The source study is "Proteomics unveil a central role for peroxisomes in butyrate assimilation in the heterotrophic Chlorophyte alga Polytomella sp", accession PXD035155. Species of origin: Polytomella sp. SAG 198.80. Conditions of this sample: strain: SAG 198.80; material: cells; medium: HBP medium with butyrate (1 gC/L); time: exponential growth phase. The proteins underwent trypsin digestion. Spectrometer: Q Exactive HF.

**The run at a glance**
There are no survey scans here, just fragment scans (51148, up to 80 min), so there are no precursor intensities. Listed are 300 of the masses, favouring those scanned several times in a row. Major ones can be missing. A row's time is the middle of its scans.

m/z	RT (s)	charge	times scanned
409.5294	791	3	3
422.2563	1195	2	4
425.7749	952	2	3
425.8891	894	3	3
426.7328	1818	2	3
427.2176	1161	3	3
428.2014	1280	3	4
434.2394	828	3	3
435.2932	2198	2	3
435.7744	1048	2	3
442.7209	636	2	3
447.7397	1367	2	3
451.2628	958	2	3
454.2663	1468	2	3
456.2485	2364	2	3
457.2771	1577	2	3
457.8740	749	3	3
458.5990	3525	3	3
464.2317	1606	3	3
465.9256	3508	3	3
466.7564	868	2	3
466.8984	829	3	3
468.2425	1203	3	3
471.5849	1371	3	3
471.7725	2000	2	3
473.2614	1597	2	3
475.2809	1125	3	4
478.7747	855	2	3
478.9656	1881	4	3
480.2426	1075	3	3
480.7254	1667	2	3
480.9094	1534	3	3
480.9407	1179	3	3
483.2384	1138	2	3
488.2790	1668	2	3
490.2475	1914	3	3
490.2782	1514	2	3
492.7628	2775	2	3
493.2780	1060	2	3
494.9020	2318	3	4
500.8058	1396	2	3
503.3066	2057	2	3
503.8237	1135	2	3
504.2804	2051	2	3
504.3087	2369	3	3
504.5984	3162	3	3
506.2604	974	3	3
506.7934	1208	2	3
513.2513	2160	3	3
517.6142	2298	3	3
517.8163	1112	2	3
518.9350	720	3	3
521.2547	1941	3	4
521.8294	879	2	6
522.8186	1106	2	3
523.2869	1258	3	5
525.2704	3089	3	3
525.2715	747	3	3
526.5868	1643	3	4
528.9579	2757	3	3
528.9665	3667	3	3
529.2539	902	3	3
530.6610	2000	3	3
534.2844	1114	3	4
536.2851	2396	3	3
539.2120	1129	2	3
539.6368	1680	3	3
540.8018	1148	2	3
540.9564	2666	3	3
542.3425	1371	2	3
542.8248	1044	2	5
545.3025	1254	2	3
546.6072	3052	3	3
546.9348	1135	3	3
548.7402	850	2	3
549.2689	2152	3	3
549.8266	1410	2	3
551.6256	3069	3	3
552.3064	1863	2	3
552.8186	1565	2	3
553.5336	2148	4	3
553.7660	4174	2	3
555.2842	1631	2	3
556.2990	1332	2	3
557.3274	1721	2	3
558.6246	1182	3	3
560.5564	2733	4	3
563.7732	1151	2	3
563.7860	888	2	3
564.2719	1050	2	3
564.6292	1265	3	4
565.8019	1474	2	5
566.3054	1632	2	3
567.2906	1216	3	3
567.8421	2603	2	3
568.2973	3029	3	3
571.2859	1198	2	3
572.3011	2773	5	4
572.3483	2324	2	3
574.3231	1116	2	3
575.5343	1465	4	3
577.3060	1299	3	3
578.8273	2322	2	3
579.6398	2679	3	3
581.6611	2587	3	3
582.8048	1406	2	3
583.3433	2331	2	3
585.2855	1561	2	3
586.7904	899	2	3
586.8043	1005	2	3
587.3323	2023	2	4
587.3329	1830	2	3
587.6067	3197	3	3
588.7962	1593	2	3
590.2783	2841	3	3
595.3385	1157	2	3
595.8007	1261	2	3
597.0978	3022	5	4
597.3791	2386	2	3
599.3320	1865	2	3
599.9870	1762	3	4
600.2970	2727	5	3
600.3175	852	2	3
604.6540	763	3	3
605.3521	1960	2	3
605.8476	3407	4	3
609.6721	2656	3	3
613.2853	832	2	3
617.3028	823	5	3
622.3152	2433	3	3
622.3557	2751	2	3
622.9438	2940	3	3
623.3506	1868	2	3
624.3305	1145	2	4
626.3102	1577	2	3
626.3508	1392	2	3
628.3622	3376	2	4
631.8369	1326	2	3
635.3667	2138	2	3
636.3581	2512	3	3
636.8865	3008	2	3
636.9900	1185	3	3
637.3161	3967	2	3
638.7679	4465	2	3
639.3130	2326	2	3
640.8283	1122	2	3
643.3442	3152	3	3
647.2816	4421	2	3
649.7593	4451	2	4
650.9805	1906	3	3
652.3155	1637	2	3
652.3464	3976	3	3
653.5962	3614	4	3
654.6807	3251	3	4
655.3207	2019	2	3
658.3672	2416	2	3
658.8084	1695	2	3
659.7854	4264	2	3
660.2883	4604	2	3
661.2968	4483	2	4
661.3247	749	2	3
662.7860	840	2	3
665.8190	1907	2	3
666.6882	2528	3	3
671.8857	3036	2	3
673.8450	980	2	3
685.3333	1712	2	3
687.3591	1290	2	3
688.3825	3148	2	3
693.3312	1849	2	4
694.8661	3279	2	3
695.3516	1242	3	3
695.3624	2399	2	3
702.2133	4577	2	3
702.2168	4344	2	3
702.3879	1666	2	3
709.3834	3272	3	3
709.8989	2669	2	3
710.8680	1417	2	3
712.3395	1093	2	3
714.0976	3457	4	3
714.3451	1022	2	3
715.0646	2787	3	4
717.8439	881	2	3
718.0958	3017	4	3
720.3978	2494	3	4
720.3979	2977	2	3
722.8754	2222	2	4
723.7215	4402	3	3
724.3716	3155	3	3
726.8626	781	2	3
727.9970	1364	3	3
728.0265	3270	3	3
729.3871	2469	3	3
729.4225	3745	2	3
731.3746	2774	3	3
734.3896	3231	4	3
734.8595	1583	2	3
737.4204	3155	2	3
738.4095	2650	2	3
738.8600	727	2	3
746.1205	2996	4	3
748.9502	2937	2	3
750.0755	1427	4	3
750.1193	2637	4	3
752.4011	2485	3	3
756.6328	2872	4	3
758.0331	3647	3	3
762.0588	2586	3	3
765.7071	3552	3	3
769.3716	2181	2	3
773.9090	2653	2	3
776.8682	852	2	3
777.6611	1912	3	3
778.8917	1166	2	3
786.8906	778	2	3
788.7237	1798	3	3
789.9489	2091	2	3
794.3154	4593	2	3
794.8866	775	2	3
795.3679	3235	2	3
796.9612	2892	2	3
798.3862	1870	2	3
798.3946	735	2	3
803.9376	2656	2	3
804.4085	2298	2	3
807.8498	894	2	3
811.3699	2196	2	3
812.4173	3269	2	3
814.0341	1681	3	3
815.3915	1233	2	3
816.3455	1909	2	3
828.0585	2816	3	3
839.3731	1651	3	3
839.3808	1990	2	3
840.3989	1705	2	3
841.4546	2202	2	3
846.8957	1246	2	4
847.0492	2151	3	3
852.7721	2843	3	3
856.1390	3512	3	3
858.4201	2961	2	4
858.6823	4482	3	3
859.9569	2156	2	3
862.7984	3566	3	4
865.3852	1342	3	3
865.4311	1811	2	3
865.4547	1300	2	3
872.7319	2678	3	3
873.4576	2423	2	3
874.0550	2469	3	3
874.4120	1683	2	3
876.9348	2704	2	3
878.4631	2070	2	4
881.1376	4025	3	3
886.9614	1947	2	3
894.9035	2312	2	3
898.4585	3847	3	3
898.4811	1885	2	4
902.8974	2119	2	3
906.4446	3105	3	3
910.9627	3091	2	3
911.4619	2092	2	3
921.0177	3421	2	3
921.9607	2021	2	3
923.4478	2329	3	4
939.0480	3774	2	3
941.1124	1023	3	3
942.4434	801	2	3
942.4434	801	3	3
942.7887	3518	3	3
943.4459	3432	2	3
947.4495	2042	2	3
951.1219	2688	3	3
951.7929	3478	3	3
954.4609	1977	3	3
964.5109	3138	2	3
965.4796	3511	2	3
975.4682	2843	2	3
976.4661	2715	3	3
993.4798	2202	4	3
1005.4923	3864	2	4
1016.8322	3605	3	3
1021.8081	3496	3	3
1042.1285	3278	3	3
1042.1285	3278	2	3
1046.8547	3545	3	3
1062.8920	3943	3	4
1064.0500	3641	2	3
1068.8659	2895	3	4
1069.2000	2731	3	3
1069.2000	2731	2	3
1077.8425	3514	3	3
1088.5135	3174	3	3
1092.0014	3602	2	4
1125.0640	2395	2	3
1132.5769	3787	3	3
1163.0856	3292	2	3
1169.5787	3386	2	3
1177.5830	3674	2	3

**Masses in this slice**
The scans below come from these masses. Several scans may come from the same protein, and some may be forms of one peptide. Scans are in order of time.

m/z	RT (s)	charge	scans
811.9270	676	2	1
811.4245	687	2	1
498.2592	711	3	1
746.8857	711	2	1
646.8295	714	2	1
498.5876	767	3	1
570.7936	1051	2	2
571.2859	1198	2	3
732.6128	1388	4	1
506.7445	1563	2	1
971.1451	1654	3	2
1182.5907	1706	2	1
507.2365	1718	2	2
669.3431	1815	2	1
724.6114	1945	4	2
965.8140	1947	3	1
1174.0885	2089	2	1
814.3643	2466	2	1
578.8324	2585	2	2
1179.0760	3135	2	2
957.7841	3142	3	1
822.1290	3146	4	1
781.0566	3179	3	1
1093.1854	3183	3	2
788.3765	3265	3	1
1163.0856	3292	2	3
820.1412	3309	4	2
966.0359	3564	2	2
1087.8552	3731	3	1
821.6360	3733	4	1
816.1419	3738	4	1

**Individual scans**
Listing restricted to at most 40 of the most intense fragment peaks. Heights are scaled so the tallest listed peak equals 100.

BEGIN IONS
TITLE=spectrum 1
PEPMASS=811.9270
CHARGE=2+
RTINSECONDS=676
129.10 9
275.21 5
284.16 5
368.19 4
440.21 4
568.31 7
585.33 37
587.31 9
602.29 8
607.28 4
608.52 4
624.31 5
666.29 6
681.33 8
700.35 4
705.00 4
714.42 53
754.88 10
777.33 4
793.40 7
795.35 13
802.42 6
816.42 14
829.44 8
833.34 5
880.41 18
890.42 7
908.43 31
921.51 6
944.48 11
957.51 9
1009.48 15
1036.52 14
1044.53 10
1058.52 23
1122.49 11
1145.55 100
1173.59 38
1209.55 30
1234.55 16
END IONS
Interpretation: KISTFSEKDPNNIK picked at isotope +2 90%
Protein: Glyceraldehyde-3-phosphate dehydrogenase (PPAR00522_LOCUS9514, A0A7S0V1G1, Polytomella parva)
What each peak is:
585.33  y5
700.35  y6 +D
957.51  y8 +EK
1044.53  y9 +S
793.40  b7
921.51  b8 +K
1036.52  b9 +D
624.31  b11++ +PN
681.33  b12++ +N
129.10  y1-H2O
568.31  y5-NH3
1173.59  y10-H2O
587.31  y10-H2O++
802.42  parent-NH3++

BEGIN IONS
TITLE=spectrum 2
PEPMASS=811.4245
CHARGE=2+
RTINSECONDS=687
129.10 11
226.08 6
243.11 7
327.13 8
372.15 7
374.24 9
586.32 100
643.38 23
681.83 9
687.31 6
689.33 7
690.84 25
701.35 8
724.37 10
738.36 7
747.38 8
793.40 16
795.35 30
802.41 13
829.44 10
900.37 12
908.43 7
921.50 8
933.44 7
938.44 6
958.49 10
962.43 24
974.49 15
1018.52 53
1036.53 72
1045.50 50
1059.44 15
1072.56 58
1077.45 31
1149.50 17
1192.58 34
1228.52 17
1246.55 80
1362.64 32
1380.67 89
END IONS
Interpretation: KISTFSEKDPN[+0.9840]NIK 90%
Protein: Glyceraldehyde-3-phosphate dehydrogenase (PPAR00522_LOCUS9514, A0A7S0V1G1, Polytomella parva)
What each peak is:
374.24  y3 +NIK
586.32  y5 +PN[+0.9840]
701.35  y6 +D
829.44  y7 +K
958.49  y8 +E
1045.50  y9 +S
1192.58  y10 +F
1380.67  y12 +ST
690.84  y12++
747.38  y13++ +I
793.40  b7
921.50  b8 +K
1036.53  b9 +D
1362.64  b12 +PN[+0.9840]N
681.83  b12++
738.36  b13++ +I
129.10  y1-H2O
1018.52  b9-H2O
802.41  parent-H2O++
327.13  internal PN[+0.9840]N

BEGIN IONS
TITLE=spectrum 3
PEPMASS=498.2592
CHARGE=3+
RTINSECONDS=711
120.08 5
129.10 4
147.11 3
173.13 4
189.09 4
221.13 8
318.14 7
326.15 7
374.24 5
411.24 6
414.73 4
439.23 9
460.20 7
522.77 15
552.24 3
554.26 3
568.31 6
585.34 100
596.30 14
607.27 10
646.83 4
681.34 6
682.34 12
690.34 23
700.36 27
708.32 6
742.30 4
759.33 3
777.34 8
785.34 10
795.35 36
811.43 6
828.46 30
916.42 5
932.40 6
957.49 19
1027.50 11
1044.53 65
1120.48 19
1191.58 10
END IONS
Interpretation: ISTFSEKDPNNIK 99%
Protein: Glyceraldehyde-3-phosphate dehydrogenase (PPAR00522_LOCUS9514, A0A7S0V1G1, Polytomella parva)
What each peak is:
147.11  y1 +K
374.24  y3 +NI
585.34  y5 +PN
700.36  y6 +D
828.46  y7 +K
414.73  y7++
957.49  y8 +E
1044.53  y9 +S
522.77  y9++
596.30  y10++ +F
646.83  y11++ +T
690.34  y12++ +S
129.10  y1-H2O
568.31  y5-NH3
682.34  y6-H2O
811.43  y7-NH3
1027.50  y9-NH3
681.34  y12-H2O++
173.13  a2
189.09  internal ST
326.15  internal PNN
439.23  internal PNNI
460.20  internal SEKD
120.08  immonium F

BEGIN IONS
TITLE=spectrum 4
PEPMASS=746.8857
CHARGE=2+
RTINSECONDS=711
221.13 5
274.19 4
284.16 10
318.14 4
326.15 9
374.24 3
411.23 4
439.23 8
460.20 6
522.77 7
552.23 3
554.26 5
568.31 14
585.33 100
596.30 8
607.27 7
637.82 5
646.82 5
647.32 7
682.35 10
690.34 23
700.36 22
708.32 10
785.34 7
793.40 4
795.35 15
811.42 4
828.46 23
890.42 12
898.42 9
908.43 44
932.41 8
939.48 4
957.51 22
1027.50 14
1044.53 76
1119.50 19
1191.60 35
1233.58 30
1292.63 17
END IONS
Same neutral mass as scan 3, at another charge and at about the same time. The peaks in common include that scan's y6, y7, y8, y9, y9++, y10++, y11++ and y12++.
Interpretation: ISTFSEKDPNNIK 99%
Protein: Glyceraldehyde-3-phosphate dehydrogenase (PPAR00522_LOCUS9514, A0A7S0V1G1, Polytomella parva)
What each peak is:
374.24  y3 +NIK
585.33  y5 +PN
700.36  y6 +D
828.46  y7 +K
957.51  y8 +E
1044.53  y9 +S
522.77  y9++
1191.60  y10 +F
596.30  y10++
1292.63  y11 +T
646.82  y11++
690.34  y12++ +S
793.40  b7
908.43  b8 +D
1233.58  b11 +PNN
568.31  y5-NH3
682.35  y6-H2O
811.42  y7-NH3
939.48  y8-H2O
1027.50  y9-NH3
637.82  y11-H2O++
284.16  b3-H2O
890.42  b8-H2O
326.15  internal PNN
439.23  internal PNNI
460.20  internal SEKD
647.32  y11++ isotope

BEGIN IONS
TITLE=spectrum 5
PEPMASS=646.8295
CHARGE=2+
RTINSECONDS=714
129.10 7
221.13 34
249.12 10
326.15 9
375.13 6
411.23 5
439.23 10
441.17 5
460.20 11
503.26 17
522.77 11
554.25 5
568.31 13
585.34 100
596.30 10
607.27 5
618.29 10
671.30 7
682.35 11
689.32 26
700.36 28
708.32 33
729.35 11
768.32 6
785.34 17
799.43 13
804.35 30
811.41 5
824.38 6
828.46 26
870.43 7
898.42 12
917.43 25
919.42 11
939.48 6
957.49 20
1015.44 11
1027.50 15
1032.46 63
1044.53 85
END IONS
Compared with scan 3, the neutral mass is about 200.11 Da lighter. Shared peaks include scan 3's y5, y6, y7, y8, y9, y9++ and y10++.
Interpretation: TFSEKDPNNIK 99%
Protein: Glyceraldehyde-3-phosphate dehydrogenase (PPAR00522_LOCUS9514, A0A7S0V1G1, Polytomella parva)
What each peak is:
585.34  y5
700.36  y6 +D
828.46  y7 +K
957.49  y8 +E
1044.53  y9 +S
522.77  y9++
596.30  y10++ +F
249.12  b2 +TF
708.32  b6
919.42  b8 +PN
129.10  y1-H2O
568.31  y5-NH3
682.35  y6-H2O
1027.50  y9-NH3
221.13  a2
326.15  internal PNN
439.23  internal PNNI
441.17  internal DPNN
460.20  internal SEKD

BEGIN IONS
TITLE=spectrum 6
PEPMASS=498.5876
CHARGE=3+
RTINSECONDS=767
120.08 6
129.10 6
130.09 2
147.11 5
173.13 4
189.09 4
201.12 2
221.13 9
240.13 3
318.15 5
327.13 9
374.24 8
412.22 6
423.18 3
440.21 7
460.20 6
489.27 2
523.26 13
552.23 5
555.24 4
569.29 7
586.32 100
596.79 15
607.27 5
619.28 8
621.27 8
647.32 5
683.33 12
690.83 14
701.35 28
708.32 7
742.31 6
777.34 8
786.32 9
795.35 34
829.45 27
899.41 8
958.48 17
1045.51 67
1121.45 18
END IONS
Compared with scan 4, the neutral mass is about 0.98 Da heavier. Recurring here: that scan's y3. Shifted by that mass: scan 4's y5 to 586.32, y6 to 701.35, y7 to 829.45, y8 to 958.48, y9 to 1045.51.
Interpretation: ISTFSEKDPN[+0.9840]NIK 90%; ISTFSEKDPNN[+0.9840]IK 5%
Protein: Glyceraldehyde-3-phosphate dehydrogenase (PPAR00522_LOCUS9514, A0A7S0V1G1, Polytomella parva)
What each peak is, assuming the first:
147.11  y1 +K
374.24  y3 +NI
489.27  y4 +N[+0.9840]
586.32  y5 +P
701.35  y6 +D
829.45  y7 +K
958.48  y8 +E
1045.51  y9 +S
523.26  y9++
596.79  y10++ +F
647.32  y11++ +T
690.83  y12++ +S
201.12  b2 +IS
129.10  y1-H2O
130.09  y1-NH3
569.29  y5-NH3
683.33  y6-H2O
173.13  a2
189.09  internal ST
327.13  internal PN[+0.9840]N
423.18  internal STFS
440.21  internal PN[+0.9840]NI
460.20  internal SEKD
120.08  immonium F

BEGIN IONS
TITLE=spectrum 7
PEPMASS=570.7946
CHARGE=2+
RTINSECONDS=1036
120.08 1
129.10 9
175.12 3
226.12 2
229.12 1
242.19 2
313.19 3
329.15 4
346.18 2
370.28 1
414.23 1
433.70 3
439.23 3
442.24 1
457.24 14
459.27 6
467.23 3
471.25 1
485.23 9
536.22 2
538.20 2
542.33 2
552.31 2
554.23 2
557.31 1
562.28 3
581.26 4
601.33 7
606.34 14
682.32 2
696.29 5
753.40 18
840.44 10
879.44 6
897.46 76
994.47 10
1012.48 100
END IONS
Interpretation: KDGSFFINGR 99%
Protein: Glyceraldehyde-3-phosphate dehydrogenase (PPAR00522_LOCUS9514, A0A7S0V1G1, Polytomella parva)
What each peak is:
175.12  y1 +R
346.18  y3 +NG
459.27  y4 +I
606.34  y5 +F
753.40  y6 +F
840.44  y7 +S
897.46  y8 +G
1012.48  y9 +D
682.32  b6
442.24  y4-NH3
879.44  y8-H2O
994.47  y9-H2O
226.12  b2-H2O
562.28  parent-NH3++
120.08  immonium F

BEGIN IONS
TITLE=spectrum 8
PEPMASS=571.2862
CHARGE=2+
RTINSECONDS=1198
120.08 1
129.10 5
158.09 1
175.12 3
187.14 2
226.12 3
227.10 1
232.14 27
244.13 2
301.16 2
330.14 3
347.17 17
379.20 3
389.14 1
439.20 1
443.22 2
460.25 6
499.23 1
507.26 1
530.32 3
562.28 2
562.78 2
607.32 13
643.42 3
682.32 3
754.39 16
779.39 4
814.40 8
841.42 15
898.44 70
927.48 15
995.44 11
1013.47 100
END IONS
Against scan 7, the neutral mass is about 0.98 Da heavier. The peaks in common include that scan's b6 and y1. Shifted by that mass: scan 7's y3 to 347.17, y4 to 460.25, y5 to 607.32, y6 to 754.39, y7 to 841.42.
Interpretation: KDGSFFIN[+0.9840]GR 98%
Protein: Glyceraldehyde-3-phosphate dehydrogenase (PPAR00522_LOCUS9514, A0A7S0V1G1, Polytomella parva)
What each peak is:
175.12  y1 +R
232.14  y2 +G
347.17  y3 +N[+0.9840]
460.25  y4 +I
607.32  y5 +F
754.39  y6 +F
841.42  y7 +S
898.44  y8 +G
1013.47  y9 +D
244.13  b2 +KD
682.32  b6
158.09  y1-NH3
330.14  y3-NH3
443.22  y4-NH3
226.12  b2-H2O
227.10  b2-NH3
562.28  parent-H2O++
562.78  parent-NH3++
439.20  internal GSFF
120.08  immonium F

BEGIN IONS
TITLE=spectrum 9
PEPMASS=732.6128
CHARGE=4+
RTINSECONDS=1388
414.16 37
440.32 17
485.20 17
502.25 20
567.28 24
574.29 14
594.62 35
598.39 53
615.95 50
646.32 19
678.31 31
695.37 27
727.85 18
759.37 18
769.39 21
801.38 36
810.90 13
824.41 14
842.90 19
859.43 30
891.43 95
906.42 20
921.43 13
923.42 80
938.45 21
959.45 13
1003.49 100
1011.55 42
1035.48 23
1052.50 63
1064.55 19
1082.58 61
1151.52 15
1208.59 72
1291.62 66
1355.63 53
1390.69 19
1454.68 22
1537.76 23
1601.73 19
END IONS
Interpretation: KVVISAPSNDAPM[+15.9949]FVM[+15.9949]GVNNEKYDAAK 99%
Protein: Glyceraldehyde-3-phosphate dehydrogenase (PPAR00522_LOCUS9514, A0A7S0V1G1, Polytomella parva)
What each peak is:
567.28  y5
695.37  y6 +K
824.41  y7 +E
938.45  y8 +N
1052.50  y9 +N
1208.59  y11 +GV
1355.63  y12 +M[+15.9949]
678.31  y12++
1454.68  y13 +V
727.85  y13++
1601.73  y14 +F
801.38  y14++
923.42  y16++ +PM[+15.9949]
615.95  y16+++
440.32  b4
598.39  b6 +SA
1011.55  b10
1082.58  b11 +A
921.43  y8-NH3
1035.48  y9-NH3
1291.62  y12-CH4SO
646.32  y12-CH4SO++
1390.69  y13-CH4SO
1537.76  y14-CH4SO
769.39  y14-CH4SO++
891.43  y16-CH4SO++
414.16  internal PSND
485.20  internal PSNDA

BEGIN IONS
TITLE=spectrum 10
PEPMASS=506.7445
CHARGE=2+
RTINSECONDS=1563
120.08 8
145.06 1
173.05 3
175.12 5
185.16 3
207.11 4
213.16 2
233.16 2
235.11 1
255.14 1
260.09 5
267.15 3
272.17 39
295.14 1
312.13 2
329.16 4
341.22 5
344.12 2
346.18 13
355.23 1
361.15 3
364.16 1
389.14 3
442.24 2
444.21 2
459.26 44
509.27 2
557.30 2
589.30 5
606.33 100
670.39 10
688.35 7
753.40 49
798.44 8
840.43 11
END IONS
Against scan 7, the neutral mass is about 128.10 Da lighter. The peaks in common include scan 7's y1, y3, y4, y5, y6 and y7.
Interpretation: DGSFFINGR 99%
Protein: Glyceraldehyde-3-phosphate dehydrogenase (PPAR00522_LOCUS9514, A0A7S0V1G1, Polytomella parva)
What each peak is:
175.12  y1 +R
346.18  y3 +NG
459.26  y4 +I
606.33  y5 +F
753.40  y6 +F
840.43  y7 +S
173.05  b2 +DG
260.09  b3 +S
329.16  y3-NH3
442.24  y4-NH3
589.30  y5-NH3
389.14  b4-H2O
145.06  a2
207.11  internal SF-CO
235.11  internal SF
267.15  internal FF-CO
295.14  internal FF
120.08  immonium F
Probably mixed in: VLQLIGDPR [z=2] - b2 213.16, y2 272.17, b3 341.22, y4 444.21, y5 557.30, y6 670.39, y7 798.44

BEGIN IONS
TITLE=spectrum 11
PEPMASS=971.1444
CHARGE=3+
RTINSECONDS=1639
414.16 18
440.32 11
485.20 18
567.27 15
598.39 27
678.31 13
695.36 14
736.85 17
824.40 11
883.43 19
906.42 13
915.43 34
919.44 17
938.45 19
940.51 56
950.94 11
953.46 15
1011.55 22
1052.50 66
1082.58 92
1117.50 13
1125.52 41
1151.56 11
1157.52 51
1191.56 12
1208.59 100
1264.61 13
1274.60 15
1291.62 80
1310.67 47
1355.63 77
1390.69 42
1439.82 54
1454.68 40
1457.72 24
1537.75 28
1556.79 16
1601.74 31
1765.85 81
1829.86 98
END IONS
Relative to scan 9, this peptide measures about 16.01 Da lighter. The peaks in common include that scan's y7, y8, y9, y11, y12, y12++, y13 and y14. Shifted by that mass, divided by the ion's charge: that scan's y16++ to 915.43.
Interpretation: KVVISAPSNDAPMFVM[+15.9949]GVNNEKYDAAK 99%
Protein: Glyceraldehyde-3-phosphate dehydrogenase (PPAR00522_LOCUS9514, A0A7S0V1G1, Polytomella parva)
What each peak is:
567.27  y5
695.36  y6 +K
824.40  y7 +E
938.45  y8 +N
1052.50  y9 +N
1151.56  y10 +V
1208.59  y11 +G
1355.63  y12 +M[+15.9949]
678.31  y12++
1454.68  y13 +V
1601.74  y14 +F
1829.86  y16 +PM
915.43  y16++
950.94  y17++ +A
1157.52  y21++
440.32  b4
598.39  b6 +SA
1011.55  b10
1082.58  b11 +A
1310.67  b13 +PM
1457.72  b14 +F
1556.79  b15 +V
1191.56  y11-NH3
1291.62  y12-CH4SO
1390.69  y13-CH4SO
1537.75  y14-CH4SO
1765.85  y16-CH4SO
883.43  y16-CH4SO++
906.42  y16-H2O++
1125.52  y21-CH4SO++
414.16  internal PSND
485.20  internal PSNDA

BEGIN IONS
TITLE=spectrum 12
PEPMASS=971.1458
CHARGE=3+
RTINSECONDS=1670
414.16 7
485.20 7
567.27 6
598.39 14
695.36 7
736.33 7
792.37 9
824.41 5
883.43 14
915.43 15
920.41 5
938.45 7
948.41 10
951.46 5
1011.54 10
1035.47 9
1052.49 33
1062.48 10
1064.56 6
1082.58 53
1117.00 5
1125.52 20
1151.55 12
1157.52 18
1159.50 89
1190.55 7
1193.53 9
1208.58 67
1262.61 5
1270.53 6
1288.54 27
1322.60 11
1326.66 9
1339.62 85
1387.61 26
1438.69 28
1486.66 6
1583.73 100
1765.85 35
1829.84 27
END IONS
Same precursor as scan 11. A modification may sit on another residue here, which would move the fragments between the two sites. Recurring here: that scan's y7, y8, y9, y10, y11, y16, y16++ and y21++.
Interpretation: KVVISAPSNDAPM[+15.9949]FVMGVNNEKYDAAK 99%
Protein: Glyceraldehyde-3-phosphate dehydrogenase (PPAR00522_LOCUS9514, A0A7S0V1G1, Polytomella parva)
What each peak is:
567.27  y5
695.36  y6 +K
824.41  y7 +E
938.45  y8 +N
1052.49  y9 +N
1151.55  y10 +V
1208.58  y11 +G
1339.62  y12 +M
1438.69  y13 +V
1829.84  y16 +PM[+15.9949]F
915.43  y16++
1157.52  y21++
598.39  b6
1011.54  b10
1082.58  b11 +A
1326.66  b13 +PM[+15.9949]
1035.47  y9-NH3
1322.60  y12-NH3
1765.85  y16-CH4SO
883.43  y16-CH4SO++
1125.52  y21-CH4SO++
1064.56  b11-H2O
414.16  internal PSND
485.20  internal PSNDA

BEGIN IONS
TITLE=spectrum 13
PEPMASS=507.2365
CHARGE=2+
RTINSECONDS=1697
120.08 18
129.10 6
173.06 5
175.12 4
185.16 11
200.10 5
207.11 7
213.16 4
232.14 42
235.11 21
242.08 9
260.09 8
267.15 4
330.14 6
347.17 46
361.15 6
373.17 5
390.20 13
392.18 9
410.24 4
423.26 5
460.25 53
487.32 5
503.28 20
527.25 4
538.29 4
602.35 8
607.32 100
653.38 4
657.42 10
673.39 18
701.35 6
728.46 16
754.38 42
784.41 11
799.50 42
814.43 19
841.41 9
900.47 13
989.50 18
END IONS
Relative to scan 10, the neutral mass is about 0.98 Da heavier. Shared peaks include scan 10's b2, b3 and y1. Moved by the same mass: that scan's y3 to 347.17, y4 to 460.25, y5 to 607.32, y6 to 754.38, y7 to 841.41.
Interpretation: DGSFFIN[+0.9840]GR 99%
Protein: Glyceraldehyde-3-phosphate dehydrogenase (PPAR00522_LOCUS9514, A0A7S0V1G1, Polytomella parva)
What each peak is:
175.12  y1 +R
232.14  y2 +G
347.17  y3 +N[+0.9840]
460.25  y4 +I
607.32  y5 +F
754.38  y6 +F
841.41  y7 +S
173.06  b2 +DG
260.09  b3 +S
330.14  y3-NH3
242.08  b3-H2O
207.11  internal SF-CO
235.11  internal SF
120.08  immonium F

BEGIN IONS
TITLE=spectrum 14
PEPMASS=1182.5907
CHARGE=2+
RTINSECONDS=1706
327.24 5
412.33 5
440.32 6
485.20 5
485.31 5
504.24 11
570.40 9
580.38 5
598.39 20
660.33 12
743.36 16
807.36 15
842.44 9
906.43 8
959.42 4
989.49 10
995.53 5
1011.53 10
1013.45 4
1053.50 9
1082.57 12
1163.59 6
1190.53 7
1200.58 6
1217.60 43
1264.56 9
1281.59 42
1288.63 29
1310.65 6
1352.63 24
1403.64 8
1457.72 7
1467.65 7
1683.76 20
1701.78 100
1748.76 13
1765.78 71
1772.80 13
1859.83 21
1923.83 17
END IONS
Interpretation: KVVISAPSNDAPMFVM[+15.9949]GVNNEK picked at isotope +1 99%
Protein: Glyceraldehyde-3-phosphate dehydrogenase (PPAR00522_LOCUS9514, A0A7S0V1G1, Polytomella parva)
What each peak is:
504.24  y4
660.33  y6 +GV
807.36  y7 +M[+15.9949]
906.43  y8 +V
1053.50  y9 +F
1281.59  y11 +PM
1352.63  y12 +A
1467.65  y13 +D
1765.78  y16 +PSN
1923.83  y18 +SA
327.24  b3 +KVV
440.32  b4 +I
598.39  b6 +SA
1011.53  b10
1082.57  b11 +A
1310.65  b13 +PM
1457.72  b14 +F
743.36  y7-CH4SO
842.44  y8-CH4SO
989.49  y9-CH4SO
1217.60  y11-CH4SO
1264.56  y11-NH3
1288.63  y12-CH4SO
1403.64  y13-CH4SO
1701.78  y16-CH4SO
1748.76  y16-NH3
580.38  b6-H2O
412.33  a4
570.40  a6
485.20  internal PSNDA

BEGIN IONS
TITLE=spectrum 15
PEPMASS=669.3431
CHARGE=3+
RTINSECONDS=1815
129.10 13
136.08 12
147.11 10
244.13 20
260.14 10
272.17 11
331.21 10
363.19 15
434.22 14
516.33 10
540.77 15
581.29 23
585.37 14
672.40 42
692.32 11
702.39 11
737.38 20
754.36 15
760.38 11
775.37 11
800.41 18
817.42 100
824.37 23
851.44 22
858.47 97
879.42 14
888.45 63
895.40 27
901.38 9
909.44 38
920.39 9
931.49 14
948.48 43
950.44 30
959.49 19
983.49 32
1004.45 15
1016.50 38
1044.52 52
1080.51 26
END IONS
Interpretation: no reliable match

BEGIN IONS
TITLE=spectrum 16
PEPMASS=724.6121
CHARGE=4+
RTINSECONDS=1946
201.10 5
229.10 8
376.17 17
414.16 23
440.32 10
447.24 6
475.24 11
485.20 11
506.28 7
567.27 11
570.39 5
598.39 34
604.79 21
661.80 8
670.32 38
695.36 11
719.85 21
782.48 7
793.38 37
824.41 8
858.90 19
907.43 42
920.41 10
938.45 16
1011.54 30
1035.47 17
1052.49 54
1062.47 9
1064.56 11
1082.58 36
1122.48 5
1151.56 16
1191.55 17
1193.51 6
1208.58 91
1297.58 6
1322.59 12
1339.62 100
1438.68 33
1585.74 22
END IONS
Relative to scan 11, this peptide measures about 15.99 Da lighter. Shared peaks include scan 11's b11, y5, y6, y7, y8, y9, y10 and y11. Moved by the same mass, divided by the ion's charge: scan 11's y12 to 1339.62, y12++ to 670.32, y13 to 1438.68, y16++ to 907.43.
Interpretation: KVVISAPSNDAPMFVMGVNNEKYDAAK 99%
Protein: Glyceraldehyde-3-phosphate dehydrogenase (PPAR00522_LOCUS9514, A0A7S0V1G1, Polytomella parva)
What each peak is:
567.27  y5
695.36  y6 +K
824.41  y7 +E
938.45  y8 +N
1052.49  y9 +N
1151.56  y10 +V
1208.58  y11 +G
604.79  y11++
1339.62  y12 +M
670.32  y12++
1438.68  y13 +V
719.85  y13++
793.38  y14++ +F
858.90  y15++ +M
907.43  y16++ +P
440.32  b4
598.39  b6 +SA
782.48  b8 +PS
1011.54  b10 +ND
506.28  b10++
1082.58  b11 +A
1035.47  y9-NH3
1191.55  y11-NH3
1322.59  y12-NH3
661.80  y12-NH3++
1064.56  b11-H2O
570.39  a6
201.10  internal PM-CO
229.10  internal PM
376.17  internal PMF
414.16  internal PSND
475.24  internal PMFV
485.20  internal PSNDA

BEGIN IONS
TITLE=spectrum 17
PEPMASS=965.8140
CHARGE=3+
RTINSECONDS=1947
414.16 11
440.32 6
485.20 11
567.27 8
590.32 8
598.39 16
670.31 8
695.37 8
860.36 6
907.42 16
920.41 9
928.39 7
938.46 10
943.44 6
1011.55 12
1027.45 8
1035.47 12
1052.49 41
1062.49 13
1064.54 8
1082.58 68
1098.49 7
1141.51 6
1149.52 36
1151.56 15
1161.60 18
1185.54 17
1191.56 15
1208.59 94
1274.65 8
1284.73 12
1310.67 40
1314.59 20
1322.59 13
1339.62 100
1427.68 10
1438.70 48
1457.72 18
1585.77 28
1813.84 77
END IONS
Same neutral mass as scan 16, in a different charge state and at about the same time. The peaks in common include scan 16's y8, y9, y10, y11, y12, y12++, y13 and y16++.
Interpretation: KVVISAPSNDAPMFVMGVNNEKYDAAK 99%
Protein: Glyceraldehyde-3-phosphate dehydrogenase (PPAR00522_LOCUS9514, A0A7S0V1G1, Polytomella parva)
What each peak is:
567.27  y5
695.37  y6 +K
938.46  y8 +NE
1052.49  y9 +N
1151.56  y10 +V
1208.59  y11 +G
1339.62  y12 +M
670.31  y12++
1438.70  y13 +V
1585.77  y14 +F
1813.84  y16 +PM
907.42  y16++
1149.52  y21++
440.32  b4
598.39  b6 +SA
1011.55  b10
1082.58  b11 +A
590.32  b12++ +P
1310.67  b13 +M
1457.72  b14 +F
1035.47  y9-NH3
1191.56  y11-NH3
1322.59  y12-NH3
1161.60  b12-H2O
414.16  internal PSND
485.20  internal PSNDA

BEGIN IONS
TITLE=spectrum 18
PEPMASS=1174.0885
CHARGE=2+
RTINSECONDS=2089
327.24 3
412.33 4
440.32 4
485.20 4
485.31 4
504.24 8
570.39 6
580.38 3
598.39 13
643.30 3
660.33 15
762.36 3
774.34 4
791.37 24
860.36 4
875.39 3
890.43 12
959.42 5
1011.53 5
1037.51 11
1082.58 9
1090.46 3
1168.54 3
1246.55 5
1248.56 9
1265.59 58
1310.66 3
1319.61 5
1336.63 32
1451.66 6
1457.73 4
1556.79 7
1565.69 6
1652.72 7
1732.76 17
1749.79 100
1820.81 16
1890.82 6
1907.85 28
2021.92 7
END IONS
Compared with scan 16, the neutral mass is about 548.26 Da lighter. Recurring here: scan 16's b4, b6, b10 and b11. Shifted by that mass: that scan's y9 to 504.24 (y4 here), y11 to 660.33 (y6 here), y12 to 791.37 (y7 here), y13 to 890.43 (y8 here).
Interpretation: KVVISAPSNDAPMFVMGVNNEK 99%
Protein: Glyceraldehyde-3-phosphate dehydrogenase (PPAR00522_LOCUS9514, A0A7S0V1G1, Polytomella parva)
What each peak is:
504.24  y4
660.33  y6 +GV
791.37  y7 +M
890.43  y8 +V
1037.51  y9 +F
1168.54  y10 +M
1265.59  y11 +P
1336.63  y12 +A
1451.66  y13 +D
1565.69  y14 +N
1652.72  y15 +S
1749.79  y16 +P
875.39  y16++
1820.81  y17 +A
1907.85  y18 +S
327.24  b3 +KVV
440.32  b4 +I
598.39  b6 +SA
1011.53  b10
1082.58  b11 +A
1310.66  b13 +PM
1457.73  b14 +F
1556.79  b15 +V
643.30  y6-NH3
774.34  y7-NH3
1248.56  y11-NH3
1319.61  y12-NH3
1732.76  y16-NH3
1890.82  y18-NH3
580.38  b6-H2O
412.33  a4
570.39  a6
485.20  internal PSNDA

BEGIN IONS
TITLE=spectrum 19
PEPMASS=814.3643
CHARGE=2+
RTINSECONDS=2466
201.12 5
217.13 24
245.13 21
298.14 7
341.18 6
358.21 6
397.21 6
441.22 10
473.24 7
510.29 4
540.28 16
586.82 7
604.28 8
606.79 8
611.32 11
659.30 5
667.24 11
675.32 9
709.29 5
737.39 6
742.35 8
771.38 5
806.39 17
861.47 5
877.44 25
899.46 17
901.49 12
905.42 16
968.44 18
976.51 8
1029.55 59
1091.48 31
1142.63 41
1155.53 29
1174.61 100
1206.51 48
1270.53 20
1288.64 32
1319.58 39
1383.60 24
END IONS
Interpretation: PFIDGEYMAYM[+15.9949]FK 99%
Protein: Glyceraldehyde-3-phosphate dehydrogenase (PPAR00522_LOCUS9514, A0A7S0V1G1, Polytomella parva)
What each peak is:
441.22  y3 +M[+15.9949]FK
604.28  y4 +Y
675.32  y5 +A
1270.53  y10
1383.60  y11 +I
245.13  b2 +PF
358.21  b3 +I
473.24  b4 +D
659.30  b6 +GE
540.28  y4-CH4SO
611.32  y5-CH4SO
905.42  y7-CH4SO
1091.48  y9-CH4SO
1206.51  y10-CH4SO
217.13  a2

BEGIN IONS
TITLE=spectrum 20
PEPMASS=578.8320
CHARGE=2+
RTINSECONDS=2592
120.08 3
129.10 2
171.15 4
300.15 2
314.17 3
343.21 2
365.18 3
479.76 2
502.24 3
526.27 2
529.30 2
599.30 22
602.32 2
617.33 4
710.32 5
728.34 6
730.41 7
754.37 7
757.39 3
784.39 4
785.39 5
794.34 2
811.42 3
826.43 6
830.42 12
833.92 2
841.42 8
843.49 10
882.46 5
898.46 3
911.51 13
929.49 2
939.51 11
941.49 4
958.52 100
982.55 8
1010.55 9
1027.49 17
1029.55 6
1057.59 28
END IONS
Interpretation: no confident match

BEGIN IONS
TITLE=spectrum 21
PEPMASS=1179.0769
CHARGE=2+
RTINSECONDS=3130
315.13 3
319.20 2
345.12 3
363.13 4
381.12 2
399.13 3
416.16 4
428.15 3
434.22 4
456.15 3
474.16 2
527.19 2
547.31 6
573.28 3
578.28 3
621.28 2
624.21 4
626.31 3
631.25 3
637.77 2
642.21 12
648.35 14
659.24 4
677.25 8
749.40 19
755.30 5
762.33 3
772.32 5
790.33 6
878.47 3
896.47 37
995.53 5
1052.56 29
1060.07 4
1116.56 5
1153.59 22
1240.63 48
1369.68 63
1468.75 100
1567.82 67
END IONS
Interpretation: W[+31.9898]GSAGADIVVESTGVFTTLDTAK 85%
Protein: Glyceraldehyde-3-phosphate dehydrogenase (PPAR00522_LOCUS9514, A0A7S0V1G1, Polytomella parva)
What each peak is:
319.20  y3 +TAK
434.22  y4 +D
547.31  y5 +L
648.35  y6 +T
749.40  y7 +T
896.47  y8 +F
995.53  y9 +V
1052.56  y10 +G
1153.59  y11 +T
1240.63  y12 +S
1369.68  y13 +E
1468.75  y14 +V
1567.82  y15 +V
363.13  b3 +W[+31.9898]GS
677.25  b7
790.33  b8 +I
878.47  y8-H2O
345.12  b3-H2O
416.16  b4-H2O
659.24  b7-H2O
772.32  b8-H2O
315.13  internal AGAD

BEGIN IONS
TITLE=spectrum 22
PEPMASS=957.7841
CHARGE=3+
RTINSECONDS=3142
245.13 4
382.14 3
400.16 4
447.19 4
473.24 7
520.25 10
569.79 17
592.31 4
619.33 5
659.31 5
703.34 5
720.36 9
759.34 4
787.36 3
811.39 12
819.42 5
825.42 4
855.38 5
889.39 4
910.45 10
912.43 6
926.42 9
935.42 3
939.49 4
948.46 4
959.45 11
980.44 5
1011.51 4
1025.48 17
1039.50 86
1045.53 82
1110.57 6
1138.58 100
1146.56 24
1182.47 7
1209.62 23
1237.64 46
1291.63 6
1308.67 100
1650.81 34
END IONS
Interpretation: IAEERPDVEVVAINDPFIDGEYM[+15.9949]AY 90%
Protein: Glyceraldehyde-3-phosphate dehydrogenase (PPAR00522_LOCUS9514, A0A7S0V1G1, Polytomella parva)
What each peak is:
400.16  y3 +M[+15.9949]AY
811.39  b7
910.45  b8 +V
1039.50  b9 +E
520.25  b9++
1138.58  b10 +V
569.79  b10++
1237.64  b11 +V
619.33  b11++
1308.67  b12 +A
1650.81  b15 +IND
382.14  y3-H2O
1291.63  b12-NH3
939.49  b17-NH3++
1146.56  b21-NH3++
1011.51  a9
1110.57  a10
245.13  internal PF
473.24  internal DPFI

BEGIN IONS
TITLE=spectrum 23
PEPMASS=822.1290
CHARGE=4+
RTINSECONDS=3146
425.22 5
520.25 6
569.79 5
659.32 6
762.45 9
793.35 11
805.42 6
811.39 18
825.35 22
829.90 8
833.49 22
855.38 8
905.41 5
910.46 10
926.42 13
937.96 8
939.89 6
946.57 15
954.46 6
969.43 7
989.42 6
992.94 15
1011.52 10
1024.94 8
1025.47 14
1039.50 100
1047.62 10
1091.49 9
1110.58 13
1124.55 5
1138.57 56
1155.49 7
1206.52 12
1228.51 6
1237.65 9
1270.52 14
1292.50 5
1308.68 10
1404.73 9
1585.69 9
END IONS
Interpretation: IAEERPDVEVVAINDPFIDGEYMAYMFK with an aluminium ion in place of three protons (+23.958 Da) (unlocalised) 40%
Protein: Glyceraldehyde-3-phosphate dehydrogenase (PPAR00522_LOCUS9514, A0A7S0V1G1, Polytomella parva), if the peptide is right
What each peak is:
425.22  y3 +MFK
659.32  y5 +AY
989.42  y16++
1024.94  y17++ +A
811.39  b7
910.46  b8 +V
1039.50  b9 +E
520.25  b9++
1138.57  b10 +V
569.79  b10++
1237.65  b11 +V
1308.68  b12 +A
1404.73  b13-NH3
1110.58  a10

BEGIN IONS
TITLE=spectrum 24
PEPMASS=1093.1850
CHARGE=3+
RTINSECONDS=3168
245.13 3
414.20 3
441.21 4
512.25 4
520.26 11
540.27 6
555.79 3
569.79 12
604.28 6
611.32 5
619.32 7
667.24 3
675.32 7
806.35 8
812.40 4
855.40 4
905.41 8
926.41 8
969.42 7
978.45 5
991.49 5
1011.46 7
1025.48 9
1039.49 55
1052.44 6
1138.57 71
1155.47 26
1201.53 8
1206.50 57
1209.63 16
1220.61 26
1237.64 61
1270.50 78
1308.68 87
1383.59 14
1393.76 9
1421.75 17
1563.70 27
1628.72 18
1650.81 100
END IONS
Compared with scan 22, the neutral mass is about 406.20 Da heavier. Shared peaks include scan 22's b9, b9++, b10, b10++, b11, b11++, b12 and b15. Moved by the same mass: scan 22's y3 to 806.35 (y6 here).
Interpretation: IAEERPDVEVVAINDPFIDGEYMAYM[+15.9949]FK 99%
Protein: Glyceraldehyde-3-phosphate dehydrogenase (PPAR00522_LOCUS9514, A0A7S0V1G1, Polytomella parva)
What each peak is:
441.21  y3 +M[+15.9949]FK
604.28  y4 +Y
675.32  y5 +A
806.35  y6 +M
969.42  y7 +Y
1155.47  y9 +GE
1270.50  y10 +D
1383.59  y11 +I
1039.49  b9
520.26  b9++
1138.57  b10 +V
569.79  b10++
1237.64  b11 +V
619.32  b11++
1308.68  b12 +A
1421.75  b13 +I
1650.81  b15 +ND
540.27  y4-CH4SO
611.32  y5-CH4SO
1206.50  y10-CH4SO
1563.70  y13-CH4SO
1220.61  b11-NH3
1209.63  a11
1393.76  a13
245.13  internal PF
414.20  internal AIND
512.25  internal EERP

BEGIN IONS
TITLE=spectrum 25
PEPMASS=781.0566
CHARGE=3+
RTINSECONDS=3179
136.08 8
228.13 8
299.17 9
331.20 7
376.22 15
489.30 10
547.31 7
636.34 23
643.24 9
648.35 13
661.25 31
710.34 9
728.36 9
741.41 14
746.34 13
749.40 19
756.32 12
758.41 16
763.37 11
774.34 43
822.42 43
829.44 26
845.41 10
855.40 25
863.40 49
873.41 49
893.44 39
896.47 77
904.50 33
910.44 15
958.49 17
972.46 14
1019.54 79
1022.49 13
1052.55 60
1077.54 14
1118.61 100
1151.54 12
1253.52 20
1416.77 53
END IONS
Interpretation: W[+15.9949]GSAGADIVVESTGVFTTLDTAK 35%
Protein: Glyceraldehyde-3-phosphate dehydrogenase (PPAR00522_LOCUS9514, A0A7S0V1G1, Polytomella parva), if the peptide is right
What each peak is:
547.31  y5
648.35  y6 +T
749.40  y7 +T
896.47  y8 +F
1052.55  y10 +GV
661.25  b7
774.34  b8 +I
873.41  b9 +V
972.46  b10 +V
643.24  b7-H2O
756.32  b8-H2O
855.40  b9-H2O
746.34  a8
845.41  a9

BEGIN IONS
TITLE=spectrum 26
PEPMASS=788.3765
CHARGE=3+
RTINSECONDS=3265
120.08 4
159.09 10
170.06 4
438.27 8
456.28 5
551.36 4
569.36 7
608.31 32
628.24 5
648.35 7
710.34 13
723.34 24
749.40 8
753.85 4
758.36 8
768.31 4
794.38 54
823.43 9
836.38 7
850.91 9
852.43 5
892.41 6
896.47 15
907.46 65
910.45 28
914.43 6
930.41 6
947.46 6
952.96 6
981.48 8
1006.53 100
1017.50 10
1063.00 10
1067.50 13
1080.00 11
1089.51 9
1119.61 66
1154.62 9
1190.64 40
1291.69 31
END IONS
Interpretation: WGSAGADIVVESTGVFTTLDTAK and a potassium ion in place of a proton (+37.956 Da), position not fixed by the fragments 40%
Protein: Glyceraldehyde-3-phosphate dehydrogenase (PPAR00522_LOCUS9514, A0A7S0V1G1, Polytomella parva), if the peptide is right
What each peak is:
648.35  y6
749.40  y7 +T
896.47  y8 +F
753.85  y14++
952.96  y18++
981.48  y19++ +G
758.36  b8
794.38  y15-H2O++
1080.00  y22-H2O++
120.08  immonium F
159.09  immonium W

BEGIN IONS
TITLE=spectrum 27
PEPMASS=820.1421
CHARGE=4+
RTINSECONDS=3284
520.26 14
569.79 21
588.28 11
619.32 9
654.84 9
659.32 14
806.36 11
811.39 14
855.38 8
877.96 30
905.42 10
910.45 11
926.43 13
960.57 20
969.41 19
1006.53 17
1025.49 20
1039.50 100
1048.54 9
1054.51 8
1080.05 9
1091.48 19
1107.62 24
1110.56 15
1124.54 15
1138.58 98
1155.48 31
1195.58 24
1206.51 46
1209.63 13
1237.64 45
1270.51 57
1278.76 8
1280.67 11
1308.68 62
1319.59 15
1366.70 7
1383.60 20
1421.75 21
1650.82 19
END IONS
Same neutral mass as scan 24, at another charge, but 2 min later. A modification may sit on another residue here, which would move the fragments between the two sites. Shared peaks include that scan's b12, b13, b15, y6, y7, y9, y10 and y11.
Interpretation: IAEERPDVEVVAINDPFIDGEYM[+15.9949]AYMFK 99%
Protein: Glyceraldehyde-3-phosphate dehydrogenase (PPAR00522_LOCUS9514, A0A7S0V1G1, Polytomella parva)
What each peak is:
588.28  y4
659.32  y5 +A
806.36  y6 +M[+15.9949]
969.41  y7 +Y
1155.48  y9 +GE
1270.51  y10 +D
1383.60  y11 +I
811.39  b7
910.45  b8 +V
1039.50  b9 +E
520.26  b9++
1138.58  b10 +V
569.79  b10++
1237.64  b11 +V
619.32  b11++
1308.68  b12 +A
654.84  b12++
1421.75  b13 +I
1650.82  b15 +ND
905.42  y7-CH4SO
1091.48  y9-CH4SO
1206.51  y10-CH4SO
1319.59  y11-CH4SO
1280.67  a12

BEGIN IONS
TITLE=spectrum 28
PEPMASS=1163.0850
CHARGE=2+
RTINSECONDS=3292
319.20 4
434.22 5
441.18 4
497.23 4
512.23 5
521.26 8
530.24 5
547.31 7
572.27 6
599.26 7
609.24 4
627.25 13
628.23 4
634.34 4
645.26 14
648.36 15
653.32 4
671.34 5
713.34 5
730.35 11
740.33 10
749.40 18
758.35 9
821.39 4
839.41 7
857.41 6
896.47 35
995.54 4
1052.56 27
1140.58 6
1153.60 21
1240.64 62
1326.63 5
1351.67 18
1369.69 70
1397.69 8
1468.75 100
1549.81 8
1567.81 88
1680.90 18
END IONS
Against scan 21, this peptide measures about 31.98 Da lighter. The peaks in common include scan 21's y8, y9, y10, y11, y12, y13, y14 and y15. Shifted by that mass: scan 21's b7 to 645.26, b8 to 758.35.
Interpretation: WGSAGADIVVESTGVFTTLDTAK 99%
Protein: Glyceraldehyde-3-phosphate dehydrogenase (PPAR00522_LOCUS9514, A0A7S0V1G1, Polytomella parva)
What each peak is:
319.20  y3 +TAK
434.22  y4 +D
547.31  y5 +L
648.36  y6 +T
749.40  y7 +T
896.47  y8 +F
995.54  y9 +V
1052.56  y10 +G
1153.60  y11 +T
1240.64  y12 +S
1369.69  y13 +E
1468.75  y14 +V
1567.81  y15 +V
1680.90  y16 +I
530.24  b6
645.26  b7 +D
758.35  b8 +I
857.41  b9 +V
1351.67  y13-H2O
1549.81  y15-H2O
512.23  b6-H2O
627.25  b7-H2O
740.33  b8-H2O
839.41  b9-H2O
730.35  a8

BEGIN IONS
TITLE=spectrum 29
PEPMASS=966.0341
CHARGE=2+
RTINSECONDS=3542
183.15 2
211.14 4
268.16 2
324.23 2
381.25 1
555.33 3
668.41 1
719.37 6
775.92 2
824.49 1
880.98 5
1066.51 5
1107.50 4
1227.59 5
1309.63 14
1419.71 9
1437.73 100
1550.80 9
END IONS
Interpretation: not identified

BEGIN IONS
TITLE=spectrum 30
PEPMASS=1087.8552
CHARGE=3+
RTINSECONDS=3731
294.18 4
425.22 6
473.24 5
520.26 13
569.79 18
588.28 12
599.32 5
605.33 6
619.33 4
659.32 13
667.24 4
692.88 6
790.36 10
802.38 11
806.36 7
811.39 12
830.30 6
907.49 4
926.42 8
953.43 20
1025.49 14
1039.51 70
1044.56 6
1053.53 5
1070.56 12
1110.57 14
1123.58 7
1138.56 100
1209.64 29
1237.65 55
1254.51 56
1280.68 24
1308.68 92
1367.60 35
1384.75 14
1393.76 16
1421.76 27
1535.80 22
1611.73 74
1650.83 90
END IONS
Against scan 24, the neutral mass is about 15.99 Da lighter. Shared peaks include scan 24's b9, b9++, b10++, b11, b11++, b12, b13 and b15. Moved by the same mass: that scan's y3 to 425.22, y4 to 588.28, y5 to 659.32, y6 to 790.36, y7 to 953.43.
Interpretation: IAEERPDVEVVAINDPFIDGEYMAYMFK 99%
Protein: Glyceraldehyde-3-phosphate dehydrogenase (PPAR00522_LOCUS9514, A0A7S0V1G1, Polytomella parva)
What each peak is:
294.18  y2 +FK
425.22  y3 +M
588.28  y4 +Y
659.32  y5 +A
790.36  y6 +M
953.43  y7 +Y
1254.51  y10 +DGE
1367.60  y11 +I
1611.73  y13 +PF
806.36  y13++
599.32  b5
811.39  b7 +PD
1039.51  b9 +VE
520.26  b9++
569.79  b10++ +V
1237.65  b11 +V
619.33  b11++
1308.68  b12 +A
1421.76  b13 +I
1535.80  b14 +N
1650.83  b15 +D
1053.53  b19-NH3++
1209.64  a11
1280.68  a12
473.24  internal DPFI

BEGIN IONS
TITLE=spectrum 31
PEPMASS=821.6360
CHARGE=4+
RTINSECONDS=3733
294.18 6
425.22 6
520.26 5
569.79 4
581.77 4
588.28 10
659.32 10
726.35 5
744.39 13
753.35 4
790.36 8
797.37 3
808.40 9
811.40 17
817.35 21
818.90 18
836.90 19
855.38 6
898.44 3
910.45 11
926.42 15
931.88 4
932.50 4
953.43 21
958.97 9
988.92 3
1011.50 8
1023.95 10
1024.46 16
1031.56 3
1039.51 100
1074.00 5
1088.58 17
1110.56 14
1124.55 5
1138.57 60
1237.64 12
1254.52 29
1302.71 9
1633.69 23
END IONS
Against scan 30, the neutral mass is about 21.97 Da heavier. Recurring here: scan 30's b11, y2, y3, y4, y5, y6, y7 and y10.
Interpretation: IAEERPDVEVVAINDPFIDGEYMAYMFK and a sodium ion in place of a proton (+21.982 Da), position not fixed by the fragments 90%
Protein: Glyceraldehyde-3-phosphate dehydrogenase (PPAR00522_LOCUS9514, A0A7S0V1G1, Polytomella parva)
What each peak is:
294.18  y2 +FK
425.22  y3 +M
588.28  y4 +Y
659.32  y5 +A
790.36  y6 +M
953.43  y7 +Y
1254.52  y10 +DGE
931.88  y15++
1023.95  y17++ +AI
811.40  b7
910.45  b8 +V
1039.51  b9 +E
520.26  b9++
1138.57  b10 +V
569.79  b10++
1237.64  b11 +V
836.90  b15++
958.97  b17++ +PF
797.37  y13-H2O++
1024.46  y17++ isotope

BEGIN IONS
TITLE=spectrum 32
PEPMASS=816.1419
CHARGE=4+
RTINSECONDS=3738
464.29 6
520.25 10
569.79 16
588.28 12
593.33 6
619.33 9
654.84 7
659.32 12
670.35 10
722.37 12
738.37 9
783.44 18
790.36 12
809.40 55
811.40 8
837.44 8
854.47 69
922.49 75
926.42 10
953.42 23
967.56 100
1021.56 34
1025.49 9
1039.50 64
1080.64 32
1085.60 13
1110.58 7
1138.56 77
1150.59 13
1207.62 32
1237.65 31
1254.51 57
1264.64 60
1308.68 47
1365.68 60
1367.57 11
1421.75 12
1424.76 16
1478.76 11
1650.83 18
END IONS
The same neutral mass as scan 30, at another charge and at about the same time. The peaks in common include that scan's b12, b13, b15, y4, y5, y6, y7 and y10.
Interpretation: IAEERPDVEVVAINDPFIDGEYMAYMFK 90%
Protein: Glyceraldehyde-3-phosphate dehydrogenase (PPAR00522_LOCUS9514, A0A7S0V1G1, Polytomella parva)
What each peak is:
588.28  y4
659.32  y5 +A
790.36  y6 +M
953.42  y7 +Y
1254.51  y10 +DGE
811.40  b7
1039.50  b9 +VE
520.25  b9++
1138.56  b10 +V
569.79  b10++
1237.65  b11 +V
619.33  b11++
1308.68  b12 +A
654.84  b12++
1421.75  b13 +I
1650.83  b15 +ND
1110.58  a10
Probably mixed in: KANLQDIAILTGGEVISEELGFK [z=3] - y4 464.29, y5 593.33, b6 670.35, y6 722.37, b7 783.44, y7 809.40, b8 854.47, y8 922.49, b9 967.56, y9 1021.56, b10 1080.64, y10 1150.59, y11 1207.62, y12 1264.64, y13 1365.68, y14 1478.76

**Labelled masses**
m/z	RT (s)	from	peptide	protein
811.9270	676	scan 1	KISTFSEKDPNNIK picked at isotope +2	Glyceraldehyde-3-phosphate dehydrogenase (A0A7S0V1G1)
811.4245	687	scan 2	KISTFSEKDPN[+0.9840]NIK	Glyceraldehyde-3-phosphate dehydrogenase (A0A7S0V1G1)
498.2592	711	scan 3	ISTFSEKDPNNIK	Glyceraldehyde-3-phosphate dehydrogenase (A0A7S0V1G1)
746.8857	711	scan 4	ISTFSEKDPNNIK	Glyceraldehyde-3-phosphate dehydrogenase (A0A7S0V1G1)
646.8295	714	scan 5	TFSEKDPNNIK	Glyceraldehyde-3-phosphate dehydrogenase (A0A7S0V1G1)
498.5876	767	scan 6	ISTFSEKDPN[+0.9840]NIK (site uncertain)	Glyceraldehyde-3-phosphate dehydrogenase (A0A7S0V1G1)
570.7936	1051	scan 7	KDGSFFINGR	Glyceraldehyde-3-phosphate dehydrogenase (A0A7S0V1G1)
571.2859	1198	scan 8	KDGSFFIN[+0.9840]GR	Glyceraldehyde-3-phosphate dehydrogenase (A0A7S0V1G1)
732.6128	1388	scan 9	KVVISAPSNDAPM[+15.9949]FVM[+15.9949]GVNNEKYDAAK	Glyceraldehyde-3-phosphate dehydrogenase (A0A7S0V1G1)
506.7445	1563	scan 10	DGSFFINGR	Glyceraldehyde-3-phosphate dehydrogenase (A0A7S0V1G1)
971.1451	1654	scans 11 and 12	KVVISAPSNDAPMFVM[+15.9949]GVNNEKYDAAK	Glyceraldehyde-3-phosphate dehydrogenase (A0A7S0V1G1)
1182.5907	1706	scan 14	KVVISAPSNDAPMFVM[+15.9949]GVNNEK picked at isotope +1	Glyceraldehyde-3-phosphate dehydrogenase (A0A7S0V1G1)
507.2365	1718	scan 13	DGSFFIN[+0.9840]GR	Glyceraldehyde-3-phosphate dehydrogenase (A0A7S0V1G1)
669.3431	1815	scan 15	no label	-
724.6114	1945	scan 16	KVVISAPSNDAPMFVMGVNNEKYDAAK	Glyceraldehyde-3-phosphate dehydrogenase (A0A7S0V1G1)
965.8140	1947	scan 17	KVVISAPSNDAPMFVMGVNNEKYDAAK	Glyceraldehyde-3-phosphate dehydrogenase (A0A7S0V1G1)
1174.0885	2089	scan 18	KVVISAPSNDAPMFVMGVNNEK	Glyceraldehyde-3-phosphate dehydrogenase (A0A7S0V1G1)
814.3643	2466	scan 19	PFIDGEYMAYM[+15.9949]FK	Glyceraldehyde-3-phosphate dehydrogenase (A0A7S0V1G1)
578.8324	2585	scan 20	no label	-
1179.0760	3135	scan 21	W[+31.9898]GSAGADIVVESTGVFTTLDTAK	Glyceraldehyde-3-phosphate dehydrogenase (A0A7S0V1G1)
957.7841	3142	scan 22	IAEERPDVEVVAINDPFIDGEYM[+15.9949]AY	Glyceraldehyde-3-phosphate dehydrogenase (A0A7S0V1G1)
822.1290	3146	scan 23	IAEERPDVEVVAINDPFIDGEYMAYMFK with an aluminium ion in place of three protons (+23.958 Da) (unlocalised) (only a guess)	Glyceraldehyde-3-phosphate dehydrogenase (A0A7S0V1G1), if the peptide is right
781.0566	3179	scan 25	W[+15.9949]GSAGADIVVESTGVFTTLDTAK (only a guess)	Glyceraldehyde-3-phosphate dehydrogenase (A0A7S0V1G1), if the peptide is right
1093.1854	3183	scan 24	IAEERPDVEVVAINDPFIDGEYMAYM[+15.9949]FK	Glyceraldehyde-3-phosphate dehydrogenase (A0A7S0V1G1)
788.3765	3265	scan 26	WGSAGADIVVESTGVFTTLDTAK with a potassium ion in place of a proton (+37.956 Da) (unlocalised) (only a guess)	Glyceraldehyde-3-phosphate dehydrogenase (A0A7S0V1G1), if the peptide is right
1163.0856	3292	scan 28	WGSAGADIVVESTGVFTTLDTAK	Glyceraldehyde-3-phosphate dehydrogenase (A0A7S0V1G1)
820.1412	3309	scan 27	IAEERPDVEVVAINDPFIDGEYM[+15.9949]AYMFK	Glyceraldehyde-3-phosphate dehydrogenase (A0A7S0V1G1)
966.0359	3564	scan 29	no label	-
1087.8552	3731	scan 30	IAEERPDVEVVAINDPFIDGEYMAYMFK	Glyceraldehyde-3-phosphate dehydrogenase (A0A7S0V1G1)
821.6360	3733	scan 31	IAEERPDVEVVAINDPFIDGEYMAYMFK with a sodium ion in place of a proton (+21.982 Da); the site is not settled	Glyceraldehyde-3-phosphate dehydrogenase (A0A7S0V1G1)
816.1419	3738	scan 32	IAEERPDVEVVAINDPFIDGEYMAYMFK	Glyceraldehyde-3-phosphate dehydrogenase (A0A7S0V1G1)

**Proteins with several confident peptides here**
- Scans 1, 2, 3, 4, 5, 6, 7, 8, 9, 10, 11, 12, 13, 14, 16, 17, 18, 19, 21, 22, 24, 27, 28, 30, 31 and 32: 11 peptides of Glyceraldehyde-3-phosphate dehydrogenase (PPAR00522_LOCUS9514, A0A7S0V1G1, Polytomella parva). These scans cover residues 47-74, 90-136 and 145-171 of its 366 residues. Scans 23, 25 and 26 may belong here too.